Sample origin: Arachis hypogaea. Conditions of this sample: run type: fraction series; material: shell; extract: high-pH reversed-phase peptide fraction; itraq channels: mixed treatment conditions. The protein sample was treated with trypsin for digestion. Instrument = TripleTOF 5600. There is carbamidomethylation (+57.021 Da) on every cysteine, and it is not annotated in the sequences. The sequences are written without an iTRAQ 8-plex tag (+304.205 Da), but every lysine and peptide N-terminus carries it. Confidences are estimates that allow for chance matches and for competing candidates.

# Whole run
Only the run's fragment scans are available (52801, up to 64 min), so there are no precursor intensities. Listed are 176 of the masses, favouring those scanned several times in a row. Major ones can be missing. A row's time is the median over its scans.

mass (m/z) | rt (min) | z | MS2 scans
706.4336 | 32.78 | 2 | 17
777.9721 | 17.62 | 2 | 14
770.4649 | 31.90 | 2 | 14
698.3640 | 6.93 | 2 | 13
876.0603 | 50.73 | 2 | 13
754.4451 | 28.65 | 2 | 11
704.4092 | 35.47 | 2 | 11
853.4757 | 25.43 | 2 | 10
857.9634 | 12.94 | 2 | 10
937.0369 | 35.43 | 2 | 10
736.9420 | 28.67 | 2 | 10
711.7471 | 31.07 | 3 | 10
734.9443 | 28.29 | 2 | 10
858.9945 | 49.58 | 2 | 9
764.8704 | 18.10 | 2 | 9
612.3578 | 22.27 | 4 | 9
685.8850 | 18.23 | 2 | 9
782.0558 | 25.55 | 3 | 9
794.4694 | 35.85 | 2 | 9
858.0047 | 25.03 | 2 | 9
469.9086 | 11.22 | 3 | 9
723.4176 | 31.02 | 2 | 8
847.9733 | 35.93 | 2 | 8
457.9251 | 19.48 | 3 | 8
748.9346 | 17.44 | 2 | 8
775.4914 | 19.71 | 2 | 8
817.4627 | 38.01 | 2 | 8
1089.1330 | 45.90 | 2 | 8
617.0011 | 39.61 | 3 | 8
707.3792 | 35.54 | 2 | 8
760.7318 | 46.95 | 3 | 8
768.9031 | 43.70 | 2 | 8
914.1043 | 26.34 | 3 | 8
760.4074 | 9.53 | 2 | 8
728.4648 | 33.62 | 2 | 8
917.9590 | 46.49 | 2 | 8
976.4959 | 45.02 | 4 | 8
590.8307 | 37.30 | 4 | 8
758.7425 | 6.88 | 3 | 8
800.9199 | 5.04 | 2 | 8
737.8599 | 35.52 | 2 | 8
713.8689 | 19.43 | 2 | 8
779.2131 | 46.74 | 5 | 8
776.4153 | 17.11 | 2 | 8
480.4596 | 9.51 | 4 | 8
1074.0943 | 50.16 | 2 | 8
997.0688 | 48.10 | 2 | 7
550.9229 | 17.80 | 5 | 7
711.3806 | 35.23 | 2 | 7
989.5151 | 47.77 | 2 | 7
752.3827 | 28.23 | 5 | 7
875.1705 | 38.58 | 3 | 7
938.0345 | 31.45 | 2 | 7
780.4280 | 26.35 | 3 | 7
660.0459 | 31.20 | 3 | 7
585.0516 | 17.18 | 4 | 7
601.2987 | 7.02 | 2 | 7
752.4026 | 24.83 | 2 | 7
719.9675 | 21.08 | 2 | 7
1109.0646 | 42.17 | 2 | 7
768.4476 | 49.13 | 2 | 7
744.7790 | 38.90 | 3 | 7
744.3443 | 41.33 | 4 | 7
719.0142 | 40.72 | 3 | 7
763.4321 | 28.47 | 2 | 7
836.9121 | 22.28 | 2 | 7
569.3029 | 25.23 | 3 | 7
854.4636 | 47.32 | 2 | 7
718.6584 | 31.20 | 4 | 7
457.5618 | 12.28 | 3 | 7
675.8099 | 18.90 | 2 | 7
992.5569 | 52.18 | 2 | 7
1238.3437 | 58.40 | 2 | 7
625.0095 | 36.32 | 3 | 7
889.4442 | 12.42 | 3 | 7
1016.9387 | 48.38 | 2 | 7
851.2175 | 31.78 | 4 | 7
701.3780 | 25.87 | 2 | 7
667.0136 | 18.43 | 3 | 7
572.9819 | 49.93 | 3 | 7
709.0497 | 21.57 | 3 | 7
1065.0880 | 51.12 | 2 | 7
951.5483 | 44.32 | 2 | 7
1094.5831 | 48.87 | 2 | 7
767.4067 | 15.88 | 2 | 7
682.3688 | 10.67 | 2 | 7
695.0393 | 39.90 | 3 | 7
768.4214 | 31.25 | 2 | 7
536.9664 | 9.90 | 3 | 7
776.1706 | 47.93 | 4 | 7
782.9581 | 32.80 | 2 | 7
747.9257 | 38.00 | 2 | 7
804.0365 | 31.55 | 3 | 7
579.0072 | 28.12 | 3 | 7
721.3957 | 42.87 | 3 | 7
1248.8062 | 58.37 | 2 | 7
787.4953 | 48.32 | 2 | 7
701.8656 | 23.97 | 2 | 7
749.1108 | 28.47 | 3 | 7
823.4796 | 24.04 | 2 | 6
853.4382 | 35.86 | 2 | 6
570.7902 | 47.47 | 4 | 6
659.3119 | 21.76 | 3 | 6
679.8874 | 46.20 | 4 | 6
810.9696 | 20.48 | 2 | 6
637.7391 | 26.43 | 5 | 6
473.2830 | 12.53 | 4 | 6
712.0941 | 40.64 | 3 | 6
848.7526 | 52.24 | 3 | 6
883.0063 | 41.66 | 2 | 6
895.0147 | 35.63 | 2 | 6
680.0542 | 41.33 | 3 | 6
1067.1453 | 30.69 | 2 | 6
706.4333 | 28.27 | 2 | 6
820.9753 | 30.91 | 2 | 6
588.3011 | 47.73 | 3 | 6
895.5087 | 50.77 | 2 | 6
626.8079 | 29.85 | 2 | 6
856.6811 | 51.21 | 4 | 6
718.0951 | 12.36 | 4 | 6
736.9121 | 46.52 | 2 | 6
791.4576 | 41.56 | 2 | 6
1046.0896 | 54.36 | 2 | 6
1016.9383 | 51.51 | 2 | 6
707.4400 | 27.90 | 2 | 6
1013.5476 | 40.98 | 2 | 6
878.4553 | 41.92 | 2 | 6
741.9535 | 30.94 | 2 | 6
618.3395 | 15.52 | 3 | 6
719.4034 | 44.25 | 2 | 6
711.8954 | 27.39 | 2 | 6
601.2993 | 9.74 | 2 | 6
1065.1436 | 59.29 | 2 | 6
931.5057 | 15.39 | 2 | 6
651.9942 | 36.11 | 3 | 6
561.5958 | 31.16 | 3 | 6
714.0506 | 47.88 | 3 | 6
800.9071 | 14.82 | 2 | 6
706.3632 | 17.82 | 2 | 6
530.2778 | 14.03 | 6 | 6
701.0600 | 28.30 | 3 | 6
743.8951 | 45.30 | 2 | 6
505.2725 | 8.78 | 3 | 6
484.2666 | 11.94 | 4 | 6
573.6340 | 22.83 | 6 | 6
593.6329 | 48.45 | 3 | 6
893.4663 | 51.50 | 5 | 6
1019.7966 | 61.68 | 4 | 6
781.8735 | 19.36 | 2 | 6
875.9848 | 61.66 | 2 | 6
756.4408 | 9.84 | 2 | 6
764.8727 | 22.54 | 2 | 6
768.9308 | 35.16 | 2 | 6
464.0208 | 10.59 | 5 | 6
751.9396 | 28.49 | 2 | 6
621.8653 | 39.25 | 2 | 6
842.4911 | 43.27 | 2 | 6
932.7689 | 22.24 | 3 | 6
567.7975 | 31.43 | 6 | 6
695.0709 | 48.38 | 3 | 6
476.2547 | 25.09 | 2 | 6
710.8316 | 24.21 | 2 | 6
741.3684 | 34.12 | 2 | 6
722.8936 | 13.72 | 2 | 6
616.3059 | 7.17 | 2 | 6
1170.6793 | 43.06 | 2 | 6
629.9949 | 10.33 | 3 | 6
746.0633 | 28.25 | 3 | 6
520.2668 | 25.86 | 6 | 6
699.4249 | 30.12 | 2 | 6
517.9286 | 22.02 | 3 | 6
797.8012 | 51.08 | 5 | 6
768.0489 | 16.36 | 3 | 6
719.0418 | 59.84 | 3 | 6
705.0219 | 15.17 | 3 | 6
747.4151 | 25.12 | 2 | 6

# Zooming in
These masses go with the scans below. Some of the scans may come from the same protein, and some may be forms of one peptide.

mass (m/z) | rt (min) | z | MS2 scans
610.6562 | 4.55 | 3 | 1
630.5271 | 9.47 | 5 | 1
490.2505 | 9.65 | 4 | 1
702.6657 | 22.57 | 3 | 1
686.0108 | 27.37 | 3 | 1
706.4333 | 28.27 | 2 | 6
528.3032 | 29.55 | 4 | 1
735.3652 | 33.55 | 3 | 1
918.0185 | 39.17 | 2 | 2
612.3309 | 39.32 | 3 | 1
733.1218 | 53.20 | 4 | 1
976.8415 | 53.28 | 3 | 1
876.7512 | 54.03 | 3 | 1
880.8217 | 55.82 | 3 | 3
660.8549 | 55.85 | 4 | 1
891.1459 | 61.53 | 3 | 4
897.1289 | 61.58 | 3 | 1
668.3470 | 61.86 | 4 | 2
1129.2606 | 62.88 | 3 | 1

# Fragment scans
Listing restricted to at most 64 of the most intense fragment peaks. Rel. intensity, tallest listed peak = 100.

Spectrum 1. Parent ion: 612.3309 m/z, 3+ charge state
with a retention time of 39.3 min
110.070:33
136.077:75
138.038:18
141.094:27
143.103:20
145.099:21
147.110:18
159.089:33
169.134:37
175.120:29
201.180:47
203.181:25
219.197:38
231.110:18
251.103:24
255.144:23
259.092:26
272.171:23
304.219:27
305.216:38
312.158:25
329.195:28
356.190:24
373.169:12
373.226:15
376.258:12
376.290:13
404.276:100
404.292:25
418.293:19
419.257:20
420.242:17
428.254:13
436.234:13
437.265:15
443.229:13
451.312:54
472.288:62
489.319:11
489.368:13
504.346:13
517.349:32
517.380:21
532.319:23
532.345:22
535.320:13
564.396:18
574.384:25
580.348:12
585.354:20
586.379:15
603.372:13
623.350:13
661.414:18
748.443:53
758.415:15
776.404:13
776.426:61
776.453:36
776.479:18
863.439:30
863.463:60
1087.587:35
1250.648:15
Potential peptides:
1) VLGSDPVDYLVTPR: almost certain
Protein: Protein TRIGALACTOSYLDIACYLGLYCEROL 1, chloroplastic (Ahy_A03g010278, A0A445DM49)
Assigned peaks: {"136.077": "imm(Y)", "175.120": "y1", "255.144": "y2-NH3", "272.171": "y2", "312.158": "int(DPV)", "356.190": "y3-NH3", "373.169": "int(LGSD)", "373.226": "y3", "376.290": "a1", "404.276": "b1", "472.288": "y4", "489.368": "a2", "574.384": "b3", "661.414": "b4", "748.443": "y6", "776.453": "b5", "863.463": "y7", "1087.587": "b8", "1250.648": "b9"}

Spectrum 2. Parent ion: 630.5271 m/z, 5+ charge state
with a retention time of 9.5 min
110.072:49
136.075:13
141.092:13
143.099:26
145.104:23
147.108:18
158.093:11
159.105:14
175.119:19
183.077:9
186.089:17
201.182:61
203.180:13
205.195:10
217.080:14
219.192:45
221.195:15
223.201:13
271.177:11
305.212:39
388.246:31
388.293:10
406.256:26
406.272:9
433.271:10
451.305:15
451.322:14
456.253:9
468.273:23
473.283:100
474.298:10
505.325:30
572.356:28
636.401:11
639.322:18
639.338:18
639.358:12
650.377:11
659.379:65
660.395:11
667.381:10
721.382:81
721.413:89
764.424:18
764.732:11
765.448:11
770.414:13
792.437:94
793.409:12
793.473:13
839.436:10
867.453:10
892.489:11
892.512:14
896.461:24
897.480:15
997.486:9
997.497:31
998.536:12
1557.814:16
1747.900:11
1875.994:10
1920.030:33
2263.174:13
Potential peptides:
1) QNHTYRPNRPLTHIEEAQSVGQLR: highly likely
Protein: ubiquitinyl hydrolase 1 (Ahy_A07g031608, A0A445C4I0)
Assigned peaks: {"110.072": "imm(H)", "136.075": "imm(Y)", "158.093": "y1-NH3", "175.119": "y1", "271.177": "y2-NH3", "305.212": "whole tag", "433.271": "b1", "456.253": "y4-NH3", "473.283": "y4", "572.356": "y5", "659.379": "y6", "721.382": "b15+++", "770.414": "y7-NH3", "839.436": "y15++", "1920.030": "b13"}

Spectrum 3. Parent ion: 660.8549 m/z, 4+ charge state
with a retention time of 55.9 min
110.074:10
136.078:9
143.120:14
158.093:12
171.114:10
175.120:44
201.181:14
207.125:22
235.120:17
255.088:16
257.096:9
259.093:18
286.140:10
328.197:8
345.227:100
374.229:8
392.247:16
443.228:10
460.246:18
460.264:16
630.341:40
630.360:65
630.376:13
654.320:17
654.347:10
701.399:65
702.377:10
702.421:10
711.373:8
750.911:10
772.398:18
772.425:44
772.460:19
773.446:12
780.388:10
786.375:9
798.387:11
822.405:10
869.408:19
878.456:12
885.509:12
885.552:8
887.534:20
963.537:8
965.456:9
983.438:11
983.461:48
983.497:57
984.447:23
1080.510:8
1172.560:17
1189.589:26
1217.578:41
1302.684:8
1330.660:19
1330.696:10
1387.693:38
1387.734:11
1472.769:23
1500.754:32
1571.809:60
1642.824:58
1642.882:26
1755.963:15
Potential peptides:
1) SFDGSANPHLGLAAIIAAGIDGLR: almost certain
Protein: GS catalytic domain-containing protein (Ahy_A02g005534, A0A445E722)
Assigned peaks: {"110.074": "imm(H)", "158.093": "y1-NH3", "175.120": "y1", "286.140": "int(GID)", "328.197": "y3-NH3", "345.227": "y3", "392.247": "b1", "443.228": "y4-NH3", "460.246": "y4", "630.360": "y6", "654.347": "b3", "701.399": "y7", "711.373": "b4", "772.425": "y8", "772.460": "y16-NH3++", "780.388": "b5-H2O", "798.387": "b5", "878.456": "b15++", "885.509": "y9", "965.456": "b7-H2O", "983.461": "b7", "1080.510": "b8", "1189.589": "a9", "1217.578": "b9", "1330.660": "b10", "1387.693": "b11", "1472.769": "a12", "1500.754": "b12", "1571.809": "b13", "1642.824": "b14", "1755.963": "b15"}

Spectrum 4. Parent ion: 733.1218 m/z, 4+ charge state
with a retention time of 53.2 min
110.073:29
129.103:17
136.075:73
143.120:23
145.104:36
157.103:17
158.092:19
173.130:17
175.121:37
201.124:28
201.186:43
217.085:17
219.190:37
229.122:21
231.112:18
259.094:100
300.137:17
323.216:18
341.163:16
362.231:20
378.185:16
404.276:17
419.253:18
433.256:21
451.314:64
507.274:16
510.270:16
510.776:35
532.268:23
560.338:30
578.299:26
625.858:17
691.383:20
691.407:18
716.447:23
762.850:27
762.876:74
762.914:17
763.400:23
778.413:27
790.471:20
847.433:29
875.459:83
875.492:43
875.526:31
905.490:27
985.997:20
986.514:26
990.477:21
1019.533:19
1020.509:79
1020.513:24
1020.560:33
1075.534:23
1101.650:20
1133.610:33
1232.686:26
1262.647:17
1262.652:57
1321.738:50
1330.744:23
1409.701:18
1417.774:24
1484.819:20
Potential peptides:
1) RLTDDDIEFDMIGIDPSLANAFR isolated at M+1: almost certain
Protein: DNA-directed RNA polymerases I and III subunit RPAC1 (Ahy_A09g045032, A0A445BLD3)
Assigned peaks: {"158.092": "y1-NH3", "175.121": "y1", "507.274": "y4", "510.776": "b6++", "578.299": "y5", "691.383": "y6", "762.876": "b10++", "778.413": "y7", "790.471": "b4", "875.459": "y8", "905.490": "b5", "990.477": "y9", "1020.513": "b6", "1133.610": "b7", "1262.652": "b8", "1409.701": "b9"}

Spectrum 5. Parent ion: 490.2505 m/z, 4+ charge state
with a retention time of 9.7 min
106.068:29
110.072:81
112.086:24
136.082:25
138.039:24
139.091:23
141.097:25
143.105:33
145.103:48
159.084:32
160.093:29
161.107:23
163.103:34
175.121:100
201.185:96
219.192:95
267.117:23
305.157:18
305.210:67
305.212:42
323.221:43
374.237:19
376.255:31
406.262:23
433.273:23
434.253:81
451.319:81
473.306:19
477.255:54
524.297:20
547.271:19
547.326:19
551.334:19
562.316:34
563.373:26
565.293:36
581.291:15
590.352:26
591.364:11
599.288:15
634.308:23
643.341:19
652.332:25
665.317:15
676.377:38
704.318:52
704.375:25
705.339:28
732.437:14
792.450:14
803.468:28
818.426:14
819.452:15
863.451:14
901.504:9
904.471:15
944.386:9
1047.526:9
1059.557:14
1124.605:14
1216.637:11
Potential peptides: not identified

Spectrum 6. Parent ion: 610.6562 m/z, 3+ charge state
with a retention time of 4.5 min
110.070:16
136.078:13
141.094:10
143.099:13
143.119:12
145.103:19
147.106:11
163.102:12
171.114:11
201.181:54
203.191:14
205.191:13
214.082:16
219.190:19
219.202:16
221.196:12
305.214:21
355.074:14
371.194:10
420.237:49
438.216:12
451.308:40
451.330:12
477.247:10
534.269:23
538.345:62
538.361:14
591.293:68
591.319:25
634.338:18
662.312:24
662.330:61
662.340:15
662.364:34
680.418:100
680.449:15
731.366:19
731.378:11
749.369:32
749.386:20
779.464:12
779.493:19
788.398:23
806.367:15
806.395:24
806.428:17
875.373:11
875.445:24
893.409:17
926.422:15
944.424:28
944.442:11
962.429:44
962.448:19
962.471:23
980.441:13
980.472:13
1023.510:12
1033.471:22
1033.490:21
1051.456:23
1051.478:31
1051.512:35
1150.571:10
Potential peptides:
1) DGGGASGSSAVAASK: almost certain
Protein: Protein kinase domain-containing protein (Ahy_B07g087551, A0A444YCG7)
Assigned peaks: {"305.214": "whole tag", "420.237": "b1", "538.345": "y2", "591.293": "b4", "662.340": "b5", "680.418": "y4", "731.366": "b6-H2O", "749.369": "b6", "779.493": "y5", "788.398": "b7-H2O", "806.395": "b7", "893.409": "b8", "962.448": "b9-H2O", "980.472": "b9", "1033.490": "b10-H2O", "1051.512": "b10", "1150.571": "b11"}

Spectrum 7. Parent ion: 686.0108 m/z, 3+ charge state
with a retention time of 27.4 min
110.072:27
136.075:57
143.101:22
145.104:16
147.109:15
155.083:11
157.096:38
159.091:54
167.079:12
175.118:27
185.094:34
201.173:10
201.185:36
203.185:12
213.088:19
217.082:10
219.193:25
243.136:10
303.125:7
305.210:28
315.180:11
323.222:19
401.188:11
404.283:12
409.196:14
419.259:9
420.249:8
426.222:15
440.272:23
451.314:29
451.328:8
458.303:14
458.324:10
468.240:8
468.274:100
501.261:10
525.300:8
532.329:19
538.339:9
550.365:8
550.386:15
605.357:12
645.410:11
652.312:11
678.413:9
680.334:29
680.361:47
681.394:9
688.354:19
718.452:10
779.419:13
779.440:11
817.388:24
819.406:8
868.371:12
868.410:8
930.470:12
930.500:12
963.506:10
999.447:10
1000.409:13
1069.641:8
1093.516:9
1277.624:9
Potential peptides:
1) YPDVPSYLEYVHNR: almost certain
Protein: ubiquitinyl hydrolase 1 (Ahy_A07g031608, A0A445C4I0)
Assigned peaks: {"110.072": "imm(H)", "136.075": "imm(Y)", "175.118": "y1", "305.210": "whole tag", "409.196": "y6++", "426.222": "y3", "468.274": "b1", "680.334": "p-NH3+++", "680.361": "b3", "688.354": "y5", "779.419": "b4", "817.388": "y6", "930.470": "y7", "963.506": "b6", "1277.624": "y10"}

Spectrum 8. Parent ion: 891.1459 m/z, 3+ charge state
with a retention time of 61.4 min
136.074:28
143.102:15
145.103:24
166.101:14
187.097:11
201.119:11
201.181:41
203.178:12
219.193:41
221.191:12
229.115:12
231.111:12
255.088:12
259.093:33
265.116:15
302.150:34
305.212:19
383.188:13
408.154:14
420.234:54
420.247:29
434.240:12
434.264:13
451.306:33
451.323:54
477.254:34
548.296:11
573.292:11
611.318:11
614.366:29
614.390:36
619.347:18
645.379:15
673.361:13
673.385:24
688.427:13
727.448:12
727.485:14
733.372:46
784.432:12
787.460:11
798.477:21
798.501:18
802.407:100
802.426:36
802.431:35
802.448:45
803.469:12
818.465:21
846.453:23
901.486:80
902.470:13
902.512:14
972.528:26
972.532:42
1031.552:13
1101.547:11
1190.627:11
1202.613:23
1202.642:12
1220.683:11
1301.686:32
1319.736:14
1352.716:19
Potential peptides:
1) N[Deamidated]GPVEVAFTVYEDFALYK: almost certain
Protein: Peptidase C1A papain C-terminal domain-containing protein (Ahy_A06g027243, A0A445CN03)
Assigned peaks: {"136.074": "imm(Y)", "305.212": "whole tag", "420.234": "b1", "451.323": "y1", "477.254": "b2", "614.390": "y2", "673.385": "b4", "798.501": "y4", "802.426": "b5", "901.486": "b6", "972.532": "b7", "1202.642": "b9-H2O", "1301.686": "b10-H2O", "1319.736": "b10", "1352.716": "y8"}

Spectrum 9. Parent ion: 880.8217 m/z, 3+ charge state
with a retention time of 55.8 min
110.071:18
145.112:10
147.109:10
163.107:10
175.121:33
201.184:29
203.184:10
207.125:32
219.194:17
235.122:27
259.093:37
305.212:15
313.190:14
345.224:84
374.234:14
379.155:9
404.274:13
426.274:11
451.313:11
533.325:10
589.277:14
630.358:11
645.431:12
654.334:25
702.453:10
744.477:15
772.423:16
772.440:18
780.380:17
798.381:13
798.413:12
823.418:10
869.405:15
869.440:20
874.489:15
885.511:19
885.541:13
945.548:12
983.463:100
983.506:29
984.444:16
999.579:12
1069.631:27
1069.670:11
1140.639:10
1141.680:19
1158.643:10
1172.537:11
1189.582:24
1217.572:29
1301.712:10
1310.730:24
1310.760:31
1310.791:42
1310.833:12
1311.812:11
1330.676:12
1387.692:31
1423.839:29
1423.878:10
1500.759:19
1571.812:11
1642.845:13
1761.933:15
The same neutral mass as scan 3, at another charge and at about the same time. Shared peaks include that scan's b12, b13, b14, y1, y3, y6, y8 and y9.
Potential peptides:
1) SFDGSANPHLGLAAIIAAGIDGLR: almost certain
Protein: GS catalytic domain-containing protein (Ahy_A02g005534, A0A445E722)
Assigned peaks: {"110.071": "imm(H)", "175.121": "y1", "305.212": "whole tag", "345.224": "y3", "630.358": "y6", "654.334": "b3", "772.423": "y8", "772.440": "y16-NH3++", "780.380": "b5-H2O", "798.381": "b5", "869.440": "b6", "885.511": "y9", "983.463": "b7", "1069.631": "y11", "1189.582": "a9", "1217.572": "b9", "1310.791": "y14", "1330.676": "b10", "1387.692": "b11", "1423.878": "y15", "1500.759": "b12", "1571.812": "b13", "1642.845": "b14"}

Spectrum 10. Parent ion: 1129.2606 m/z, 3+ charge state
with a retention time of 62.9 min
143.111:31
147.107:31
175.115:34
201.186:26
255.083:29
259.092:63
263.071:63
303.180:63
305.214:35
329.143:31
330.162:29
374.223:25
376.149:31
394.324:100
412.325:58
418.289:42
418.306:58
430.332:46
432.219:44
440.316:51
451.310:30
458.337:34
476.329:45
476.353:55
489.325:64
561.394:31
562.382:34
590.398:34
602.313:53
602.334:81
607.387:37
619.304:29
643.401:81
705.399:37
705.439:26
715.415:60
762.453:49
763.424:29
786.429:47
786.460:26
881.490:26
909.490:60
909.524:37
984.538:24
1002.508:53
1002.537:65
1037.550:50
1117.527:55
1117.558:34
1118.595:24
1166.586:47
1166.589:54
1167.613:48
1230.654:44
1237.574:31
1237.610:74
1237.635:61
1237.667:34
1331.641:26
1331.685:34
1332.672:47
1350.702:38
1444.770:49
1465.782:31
Potential peptides:
1) LATDGFQEAIDM[Oxidation]LESLTLDSEAIGLEQR: almost certain
Protein: RING-type domain-containing protein (Ahy_B10g106212, A0A444XA30)
Assigned peaks: {"175.115": "y1", "303.180": "y2", "305.214": "whole tag", "329.143": "int(QEA)", "330.162": "int(LES)", "376.149": "int(IDM[Oxidation])", "418.289": "b1", "432.219": "y3", "489.325": "b2", "562.382": "a3", "602.334": "y5", "705.399": "b4", "715.415": "y6", "786.460": "y7", "909.490": "b6", "1002.508": "y9", "1037.550": "b7", "1117.558": "y10", "1166.586": "y21-NH3++", "1166.589": "b8", "1230.654": "y11", "1237.635": "b9", "1331.685": "y12", "1350.702": "b10", "1444.770": "y13"}

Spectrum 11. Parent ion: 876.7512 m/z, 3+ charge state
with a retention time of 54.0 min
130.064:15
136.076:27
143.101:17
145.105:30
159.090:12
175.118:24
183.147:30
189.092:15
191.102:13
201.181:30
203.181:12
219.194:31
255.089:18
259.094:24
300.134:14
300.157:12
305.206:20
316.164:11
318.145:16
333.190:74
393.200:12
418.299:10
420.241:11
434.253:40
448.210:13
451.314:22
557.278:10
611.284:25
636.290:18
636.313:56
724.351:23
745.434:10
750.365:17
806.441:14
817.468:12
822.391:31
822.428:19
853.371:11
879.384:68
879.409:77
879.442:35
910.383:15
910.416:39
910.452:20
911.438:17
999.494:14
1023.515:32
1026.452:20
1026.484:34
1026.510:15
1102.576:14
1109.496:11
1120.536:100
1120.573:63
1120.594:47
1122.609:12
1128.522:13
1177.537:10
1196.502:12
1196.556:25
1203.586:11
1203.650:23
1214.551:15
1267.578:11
Potential peptides:
1) ESDWGFTSFM[Oxidation]PLGELYDASR: almost certain
Protein: ubiquitinyl hydrolase 1 (Ahy_A07g031608, A0A445C4I0)
Assigned peaks: {"136.076": "imm(Y)", "159.090": "imm(W)", "175.118": "y1", "300.157": "int(LGE)", "316.164": "y3-NH3", "333.190": "y3", "434.253": "b1", "448.210": "y4", "611.284": "y5", "636.313": "b3", "724.351": "y6", "822.391": "b4", "879.409": "b5", "910.416": "y8", "1023.515": "y9", "1026.484": "b6", "1120.573": "y10", "1196.556": "b8-H2O", "1214.551": "b8", "1267.578": "y11"}

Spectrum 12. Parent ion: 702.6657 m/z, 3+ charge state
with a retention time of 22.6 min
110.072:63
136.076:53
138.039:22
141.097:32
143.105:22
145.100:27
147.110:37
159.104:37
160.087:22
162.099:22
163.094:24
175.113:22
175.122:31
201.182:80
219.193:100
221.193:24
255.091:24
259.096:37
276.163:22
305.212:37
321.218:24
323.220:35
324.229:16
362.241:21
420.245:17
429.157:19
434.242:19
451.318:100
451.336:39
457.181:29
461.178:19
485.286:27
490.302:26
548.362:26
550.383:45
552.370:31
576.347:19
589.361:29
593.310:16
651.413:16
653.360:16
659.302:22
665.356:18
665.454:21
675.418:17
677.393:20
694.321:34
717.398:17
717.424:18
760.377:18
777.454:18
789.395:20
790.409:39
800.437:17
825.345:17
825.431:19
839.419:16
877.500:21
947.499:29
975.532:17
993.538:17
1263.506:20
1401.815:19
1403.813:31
Potential peptides: no reliable match

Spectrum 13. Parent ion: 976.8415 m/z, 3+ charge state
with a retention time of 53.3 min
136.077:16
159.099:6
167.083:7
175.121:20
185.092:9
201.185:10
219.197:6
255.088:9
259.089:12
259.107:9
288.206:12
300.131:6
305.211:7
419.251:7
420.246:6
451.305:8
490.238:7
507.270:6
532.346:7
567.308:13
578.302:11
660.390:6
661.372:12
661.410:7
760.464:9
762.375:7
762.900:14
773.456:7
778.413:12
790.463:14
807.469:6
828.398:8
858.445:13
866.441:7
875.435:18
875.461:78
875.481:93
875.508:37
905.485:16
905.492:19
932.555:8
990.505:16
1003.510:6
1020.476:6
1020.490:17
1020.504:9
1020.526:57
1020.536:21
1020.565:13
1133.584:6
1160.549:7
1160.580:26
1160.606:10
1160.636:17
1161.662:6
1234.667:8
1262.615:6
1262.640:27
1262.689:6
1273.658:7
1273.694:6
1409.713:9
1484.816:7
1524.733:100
Potential peptides:
1) RLTDDDIEFDMIGIDPSLANAFR: almost certain
Protein: DNA-directed RNA polymerases I and III subunit RPAC1 (Ahy_A09g045032, A0A445BLD3)
Assigned peaks: {"167.083": "int(PS-H2O)", "175.121": "y1", "185.092": "int(PS)", "305.211": "whole tag", "490.238": "y4-NH3", "507.270": "y4", "567.308": "b7++", "578.302": "y5", "773.456": "b4-NH3", "778.413": "y7", "790.463": "b4", "828.398": "b11++", "858.445": "y8-NH3", "875.481": "y8", "905.492": "b5", "990.505": "y9", "1003.510": "b6-NH3", "1020.526": "b6", "1160.606": "y11", "1262.640": "b8", "1273.694": "y12", "1409.713": "b9", "1524.733": "b10"}

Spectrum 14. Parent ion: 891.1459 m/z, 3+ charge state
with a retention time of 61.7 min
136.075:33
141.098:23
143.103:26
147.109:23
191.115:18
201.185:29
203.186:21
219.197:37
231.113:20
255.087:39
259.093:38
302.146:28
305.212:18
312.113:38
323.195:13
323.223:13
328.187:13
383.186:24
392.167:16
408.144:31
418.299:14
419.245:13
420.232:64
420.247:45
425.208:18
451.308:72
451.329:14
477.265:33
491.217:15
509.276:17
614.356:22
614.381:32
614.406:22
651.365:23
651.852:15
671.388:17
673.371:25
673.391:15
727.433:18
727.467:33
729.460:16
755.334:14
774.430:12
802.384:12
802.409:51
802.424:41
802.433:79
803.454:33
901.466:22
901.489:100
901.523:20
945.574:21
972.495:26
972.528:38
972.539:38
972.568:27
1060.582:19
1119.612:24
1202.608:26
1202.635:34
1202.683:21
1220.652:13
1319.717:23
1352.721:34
Same precursor as scan 8 and at about the same time. The peaks in common include that scan's b2, b4, b5, b6, b7, b10, y2 and y8.
Potential peptides:
1) N[Deamidated]GPVEVAFTVYEDFALYK: almost certain
Protein: Peptidase C1A papain C-terminal domain-containing protein (Ahy_A06g027243, A0A445CN03)
Assigned peaks: {"136.075": "imm(Y)", "305.212": "whole tag", "328.187": "int(VEV)", "408.144": "int(YED)", "420.247": "b1", "477.265": "b2", "614.381": "y2", "673.391": "b4", "727.467": "y3", "774.430": "a5", "802.424": "b5", "901.489": "b6", "945.574": "y5", "972.528": "b7", "1060.582": "y6", "1119.612": "b8", "1202.635": "b9-H2O", "1220.652": "b9", "1319.717": "b10", "1352.721": "y8"}

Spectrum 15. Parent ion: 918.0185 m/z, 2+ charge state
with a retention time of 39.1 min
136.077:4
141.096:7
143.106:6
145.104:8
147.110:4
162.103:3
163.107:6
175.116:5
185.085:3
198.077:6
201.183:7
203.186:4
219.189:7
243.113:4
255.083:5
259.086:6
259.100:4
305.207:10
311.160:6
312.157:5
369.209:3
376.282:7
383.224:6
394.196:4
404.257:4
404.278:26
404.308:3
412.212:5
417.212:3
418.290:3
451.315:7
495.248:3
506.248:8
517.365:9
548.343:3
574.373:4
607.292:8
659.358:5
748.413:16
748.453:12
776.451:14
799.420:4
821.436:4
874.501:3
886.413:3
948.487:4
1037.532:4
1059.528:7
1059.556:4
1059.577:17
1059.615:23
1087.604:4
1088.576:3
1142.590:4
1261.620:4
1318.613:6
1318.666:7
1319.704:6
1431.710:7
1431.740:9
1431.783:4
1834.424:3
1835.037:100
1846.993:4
Same neutral mass as scan 1, at another charge and at about the same time. The peaks in common include scan 1's b1, b3, b5, b8 and y1.
Potential peptides:
1) VLGSDPVDYLVTPR: highly likely
Protein: Protein TRIGALACTOSYLDIACYLGLYCEROL 1, chloroplastic (Ahy_A03g010278, A0A445DM49)
Assigned peaks: {"136.077": "imm(Y)", "175.116": "y1", "376.282": "a1", "404.278": "b1", "517.365": "b2", "574.373": "b3", "776.451": "b5", "1059.577": "y9", "1087.604": "b8", "1261.620": "y11", "1318.666": "y12", "1431.740": "y13"}

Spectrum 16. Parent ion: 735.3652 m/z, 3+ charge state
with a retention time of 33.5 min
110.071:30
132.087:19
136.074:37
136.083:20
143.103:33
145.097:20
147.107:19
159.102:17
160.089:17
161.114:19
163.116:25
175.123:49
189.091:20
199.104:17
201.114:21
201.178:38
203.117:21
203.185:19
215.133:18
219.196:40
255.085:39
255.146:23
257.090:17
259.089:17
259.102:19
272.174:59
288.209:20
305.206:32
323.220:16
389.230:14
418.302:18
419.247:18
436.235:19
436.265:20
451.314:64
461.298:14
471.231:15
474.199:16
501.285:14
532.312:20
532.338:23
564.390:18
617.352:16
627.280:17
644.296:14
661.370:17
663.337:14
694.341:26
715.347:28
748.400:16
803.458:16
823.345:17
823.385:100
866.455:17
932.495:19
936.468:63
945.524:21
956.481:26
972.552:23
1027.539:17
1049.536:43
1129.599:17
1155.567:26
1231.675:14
Potential peptides:
1) MEEELIQAQLAQDEPR: almost certain
Protein: RNase H type-1 domain-containing protein (Ahy_B08g093322, A0A444Y5Q3)
Assigned peaks: {"201.114": "y3++", "255.146": "y2-NH3", "272.174": "y2", "627.280": "y5-NH3", "644.296": "y5", "694.341": "b3", "715.347": "y6", "823.385": "b4", "936.468": "b5", "956.481": "y8", "1049.536": "b6", "1155.567": "y10"}

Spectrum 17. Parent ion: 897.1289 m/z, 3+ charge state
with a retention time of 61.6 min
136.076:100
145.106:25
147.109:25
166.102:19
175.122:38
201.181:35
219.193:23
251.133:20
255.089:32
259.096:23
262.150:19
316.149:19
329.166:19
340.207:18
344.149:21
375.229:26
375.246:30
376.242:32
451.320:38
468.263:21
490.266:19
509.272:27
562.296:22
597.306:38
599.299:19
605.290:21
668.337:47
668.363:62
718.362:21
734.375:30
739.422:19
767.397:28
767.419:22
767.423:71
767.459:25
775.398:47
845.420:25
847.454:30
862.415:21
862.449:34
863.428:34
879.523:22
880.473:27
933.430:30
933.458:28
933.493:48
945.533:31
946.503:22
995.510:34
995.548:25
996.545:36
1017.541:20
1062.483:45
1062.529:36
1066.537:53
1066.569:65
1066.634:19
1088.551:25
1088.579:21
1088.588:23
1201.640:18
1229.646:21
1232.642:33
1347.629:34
Potential peptides:
1) YEAVIDAYLDGLEASGLN[Deamidated]DLSR: almost certain
Protein: Uncharacterized protein (Ahy_A04g017076, A0A445D9V9)
Assigned peaks: {"136.076": "imm(Y)", "175.122": "y1", "262.150": "y2", "316.149": "int(DLS)", "375.229": "y3", "490.266": "y4", "605.290": "y5", "668.363": "b3", "718.362": "y6", "767.423": "b4", "775.398": "y7", "862.415": "y8", "933.458": "y9", "995.548": "b6", "1066.569": "b7", "1201.640": "a8", "1229.646": "b8", "1347.629": "y13"}

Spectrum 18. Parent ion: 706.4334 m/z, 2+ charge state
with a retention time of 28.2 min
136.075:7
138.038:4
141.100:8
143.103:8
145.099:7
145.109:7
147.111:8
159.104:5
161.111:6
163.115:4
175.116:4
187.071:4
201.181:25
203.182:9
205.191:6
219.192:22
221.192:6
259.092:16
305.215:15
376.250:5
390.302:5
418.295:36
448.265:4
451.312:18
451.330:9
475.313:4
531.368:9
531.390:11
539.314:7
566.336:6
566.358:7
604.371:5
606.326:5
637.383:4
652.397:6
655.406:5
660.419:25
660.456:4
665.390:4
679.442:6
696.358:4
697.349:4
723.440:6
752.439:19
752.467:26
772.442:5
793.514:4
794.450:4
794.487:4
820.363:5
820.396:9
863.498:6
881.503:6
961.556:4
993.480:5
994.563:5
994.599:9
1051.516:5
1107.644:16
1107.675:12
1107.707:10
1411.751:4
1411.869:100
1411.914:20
Potential peptides:
1) LLEPFGK: about even
Protein: RRM domain-containing protein (Ahy_B06g083775, A0A444YQM0), if the peptide is right
Assigned peaks: {"390.302": "a1", "418.295": "b1", "451.312": "y1", "531.390": "b2", "655.406": "y3", "660.419": "b3", "752.467": "y4", "863.498": "y5-H2O", "881.503": "y5", "961.556": "b6", "994.599": "y6", "1411.869": "p"}

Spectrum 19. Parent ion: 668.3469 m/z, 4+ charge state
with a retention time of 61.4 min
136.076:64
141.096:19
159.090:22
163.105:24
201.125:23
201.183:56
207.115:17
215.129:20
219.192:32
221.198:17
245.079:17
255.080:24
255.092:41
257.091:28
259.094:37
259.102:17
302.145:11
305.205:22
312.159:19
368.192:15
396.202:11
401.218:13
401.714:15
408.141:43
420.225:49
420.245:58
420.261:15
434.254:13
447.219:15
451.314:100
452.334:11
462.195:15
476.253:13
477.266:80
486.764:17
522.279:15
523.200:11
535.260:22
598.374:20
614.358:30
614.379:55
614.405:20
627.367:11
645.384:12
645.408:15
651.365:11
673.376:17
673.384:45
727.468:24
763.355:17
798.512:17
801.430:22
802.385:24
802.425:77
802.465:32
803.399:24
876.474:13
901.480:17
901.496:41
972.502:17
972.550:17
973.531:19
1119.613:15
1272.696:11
Compared with scan 8, the neutral mass is about 1.06 Da lighter. The peaks in common include that scan's y1, y2 and y4.
Potential peptides:
1) NGPVEVAFTVYEDFALYK: highly likely
Protein: Peptidase C1A papain C-terminal domain-containing protein (Ahy_A06g027243, A0A445CN03)
Assigned peaks: {"136.076": "imm(Y)", "451.314": "y1", "522.279": "y6-NH3++", "614.379": "y2", "727.468": "y3", "798.512": "y4", "801.430": "b5"}

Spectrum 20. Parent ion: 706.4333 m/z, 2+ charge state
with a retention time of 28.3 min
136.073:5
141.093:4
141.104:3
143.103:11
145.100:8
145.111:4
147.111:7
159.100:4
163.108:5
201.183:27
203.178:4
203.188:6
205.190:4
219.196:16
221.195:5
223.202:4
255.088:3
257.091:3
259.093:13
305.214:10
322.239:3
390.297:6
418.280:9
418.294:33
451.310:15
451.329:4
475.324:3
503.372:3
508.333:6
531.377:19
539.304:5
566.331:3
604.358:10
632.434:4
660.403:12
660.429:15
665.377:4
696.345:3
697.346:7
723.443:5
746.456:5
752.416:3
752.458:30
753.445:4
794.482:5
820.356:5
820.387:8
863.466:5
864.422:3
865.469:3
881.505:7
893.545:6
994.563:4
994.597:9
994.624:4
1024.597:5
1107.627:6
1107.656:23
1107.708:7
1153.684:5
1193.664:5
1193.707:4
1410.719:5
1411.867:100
Potential peptides:
1) LLEPFGK: about even
Protein: RRM domain-containing protein (Ahy_B06g083775, A0A444YQM0), if the peptide is right
Assigned peaks: {"390.297": "a1", "418.294": "b1", "451.310": "y1", "508.333": "y2", "531.377": "b2", "632.434": "a3", "660.429": "b3", "752.458": "y4", "881.505": "y5", "994.597": "y6", "1411.867": "p"}

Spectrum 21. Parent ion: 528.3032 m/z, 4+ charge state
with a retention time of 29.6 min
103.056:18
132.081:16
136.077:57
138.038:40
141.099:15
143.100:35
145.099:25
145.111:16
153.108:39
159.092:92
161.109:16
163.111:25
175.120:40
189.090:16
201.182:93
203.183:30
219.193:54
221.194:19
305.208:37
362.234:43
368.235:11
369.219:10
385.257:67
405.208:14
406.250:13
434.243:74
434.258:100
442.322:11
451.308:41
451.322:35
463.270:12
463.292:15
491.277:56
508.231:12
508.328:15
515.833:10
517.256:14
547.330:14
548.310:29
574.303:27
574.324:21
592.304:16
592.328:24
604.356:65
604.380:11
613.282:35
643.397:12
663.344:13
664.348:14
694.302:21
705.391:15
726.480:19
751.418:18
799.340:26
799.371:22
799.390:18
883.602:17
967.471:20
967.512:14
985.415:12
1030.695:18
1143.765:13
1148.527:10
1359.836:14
Potential peptides: unidentified

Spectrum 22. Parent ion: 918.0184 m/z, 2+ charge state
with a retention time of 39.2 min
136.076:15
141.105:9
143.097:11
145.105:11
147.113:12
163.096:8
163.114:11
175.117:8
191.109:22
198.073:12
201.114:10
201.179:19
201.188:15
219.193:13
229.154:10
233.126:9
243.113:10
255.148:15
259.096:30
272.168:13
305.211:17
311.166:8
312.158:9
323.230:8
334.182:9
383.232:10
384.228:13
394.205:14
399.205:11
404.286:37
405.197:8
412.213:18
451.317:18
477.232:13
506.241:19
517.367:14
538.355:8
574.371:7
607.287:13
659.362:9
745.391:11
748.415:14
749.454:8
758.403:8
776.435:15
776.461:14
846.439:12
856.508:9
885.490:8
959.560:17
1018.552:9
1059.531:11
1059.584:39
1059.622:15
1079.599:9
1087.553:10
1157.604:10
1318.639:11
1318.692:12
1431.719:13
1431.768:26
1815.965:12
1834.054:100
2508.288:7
The same precursor as scan 15 and at about the same time. Shared peaks include that scan's b1, b2, b5, y1, y9, y12 and y13.
Potential peptides:
1) VLGSDPVDYLVTPR: highly likely
Protein: Protein TRIGALACTOSYLDIACYLGLYCEROL 1, chloroplastic (Ahy_A03g010278, A0A445DM49)
Assigned peaks: {"136.076": "imm(Y)", "175.117": "y1", "255.148": "y2-NH3", "272.168": "y2", "305.211": "whole tag", "404.286": "b1", "517.367": "b2", "776.435": "b5", "846.439": "y7-NH3", "1059.584": "y9", "1157.604": "y10-NH3", "1318.639": "y12", "1431.768": "y13"}

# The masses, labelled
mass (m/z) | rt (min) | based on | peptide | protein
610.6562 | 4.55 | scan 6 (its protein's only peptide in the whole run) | DGGGASGSSAVAASK | Protein kinase domain-containing protein (A0A444YCG7) (rests on one peptide)
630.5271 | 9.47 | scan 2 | QNHTYRPNRPLTHIEEAQSVGQLR | ubiquitinyl hydrolase 1 (A0A445C4I0)
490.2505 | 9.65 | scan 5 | not assigned | -
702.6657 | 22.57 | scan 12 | not assigned | -
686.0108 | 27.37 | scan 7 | YPDVPSYLEYVHNR | ubiquitinyl hydrolase 1 (A0A445C4I0)
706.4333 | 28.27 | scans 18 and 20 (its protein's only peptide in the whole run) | LLEPFGK (uncertain) | RRM domain-containing protein (A0A444YQM0), if the peptide is right (rests on one peptide)
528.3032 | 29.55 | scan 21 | not assigned | -
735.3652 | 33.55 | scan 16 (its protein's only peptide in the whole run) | MEEELIQAQLAQDEPR | RNase H type-1 domain-containing protein (A0A444Y5Q3) (rests on one peptide)
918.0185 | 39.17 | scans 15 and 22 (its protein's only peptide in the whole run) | VLGSDPVDYLVTPR | Protein TRIGALACTOSYLDIACYLGLYCEROL 1, chloroplastic (A0A445DM49) (rests on one peptide)
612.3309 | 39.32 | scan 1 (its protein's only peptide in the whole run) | VLGSDPVDYLVTPR | Protein TRIGALACTOSYLDIACYLGLYCEROL 1, chloroplastic (A0A445DM49) (rests on one peptide)
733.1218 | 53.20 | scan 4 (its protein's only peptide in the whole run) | RLTDDDIEFDMIGIDPSLANAFR isolated at M+1 | DNA-directed RNA polymerases I and III subunit RPAC1 (A0A445BLD3) (rests on one peptide)
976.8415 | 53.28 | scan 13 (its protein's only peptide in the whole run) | RLTDDDIEFDMIGIDPSLANAFR | DNA-directed RNA polymerases I and III subunit RPAC1 (A0A445BLD3) (rests on one peptide)
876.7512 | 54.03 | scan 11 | ESDWGFTSFM[Oxidation]PLGELYDASR | ubiquitinyl hydrolase 1 (A0A445C4I0)
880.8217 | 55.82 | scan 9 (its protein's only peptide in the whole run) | SFDGSANPHLGLAAIIAAGIDGLR | GS catalytic domain-containing protein (A0A445E722) (rests on one peptide)
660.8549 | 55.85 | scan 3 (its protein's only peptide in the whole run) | SFDGSANPHLGLAAIIAAGIDGLR | GS catalytic domain-containing protein (A0A445E722) (rests on one peptide)
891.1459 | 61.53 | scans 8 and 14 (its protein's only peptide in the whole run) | N[Deamidated]GPVEVAFTVYEDFALYK | Peptidase C1A papain C-terminal domain-containing protein (A0A445CN03) (rests on one peptide)
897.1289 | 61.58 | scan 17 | YEAVIDAYLDGLEASGLN[Deamidated]DLSR | Uncharacterized protein (A0A445D9V9)
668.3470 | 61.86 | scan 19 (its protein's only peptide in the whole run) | NGPVEVAFTVYEDFALYK | Peptidase C1A papain C-terminal domain-containing protein (A0A445CN03) (rests on one peptide)
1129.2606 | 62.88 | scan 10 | LATDGFQEAIDM[Oxidation]LESLTLDSEAIGLEQR | RING-type domain-containing protein (A0A444XA30)

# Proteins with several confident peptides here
- Scans 2, 7 and 11: 3 peptides of ubiquitinyl hydrolase 1 (Ahy_A07g031608, A0A445C4I0). These scans cover residues 146-165, 633-656 and 791-804 of its 1173 residues.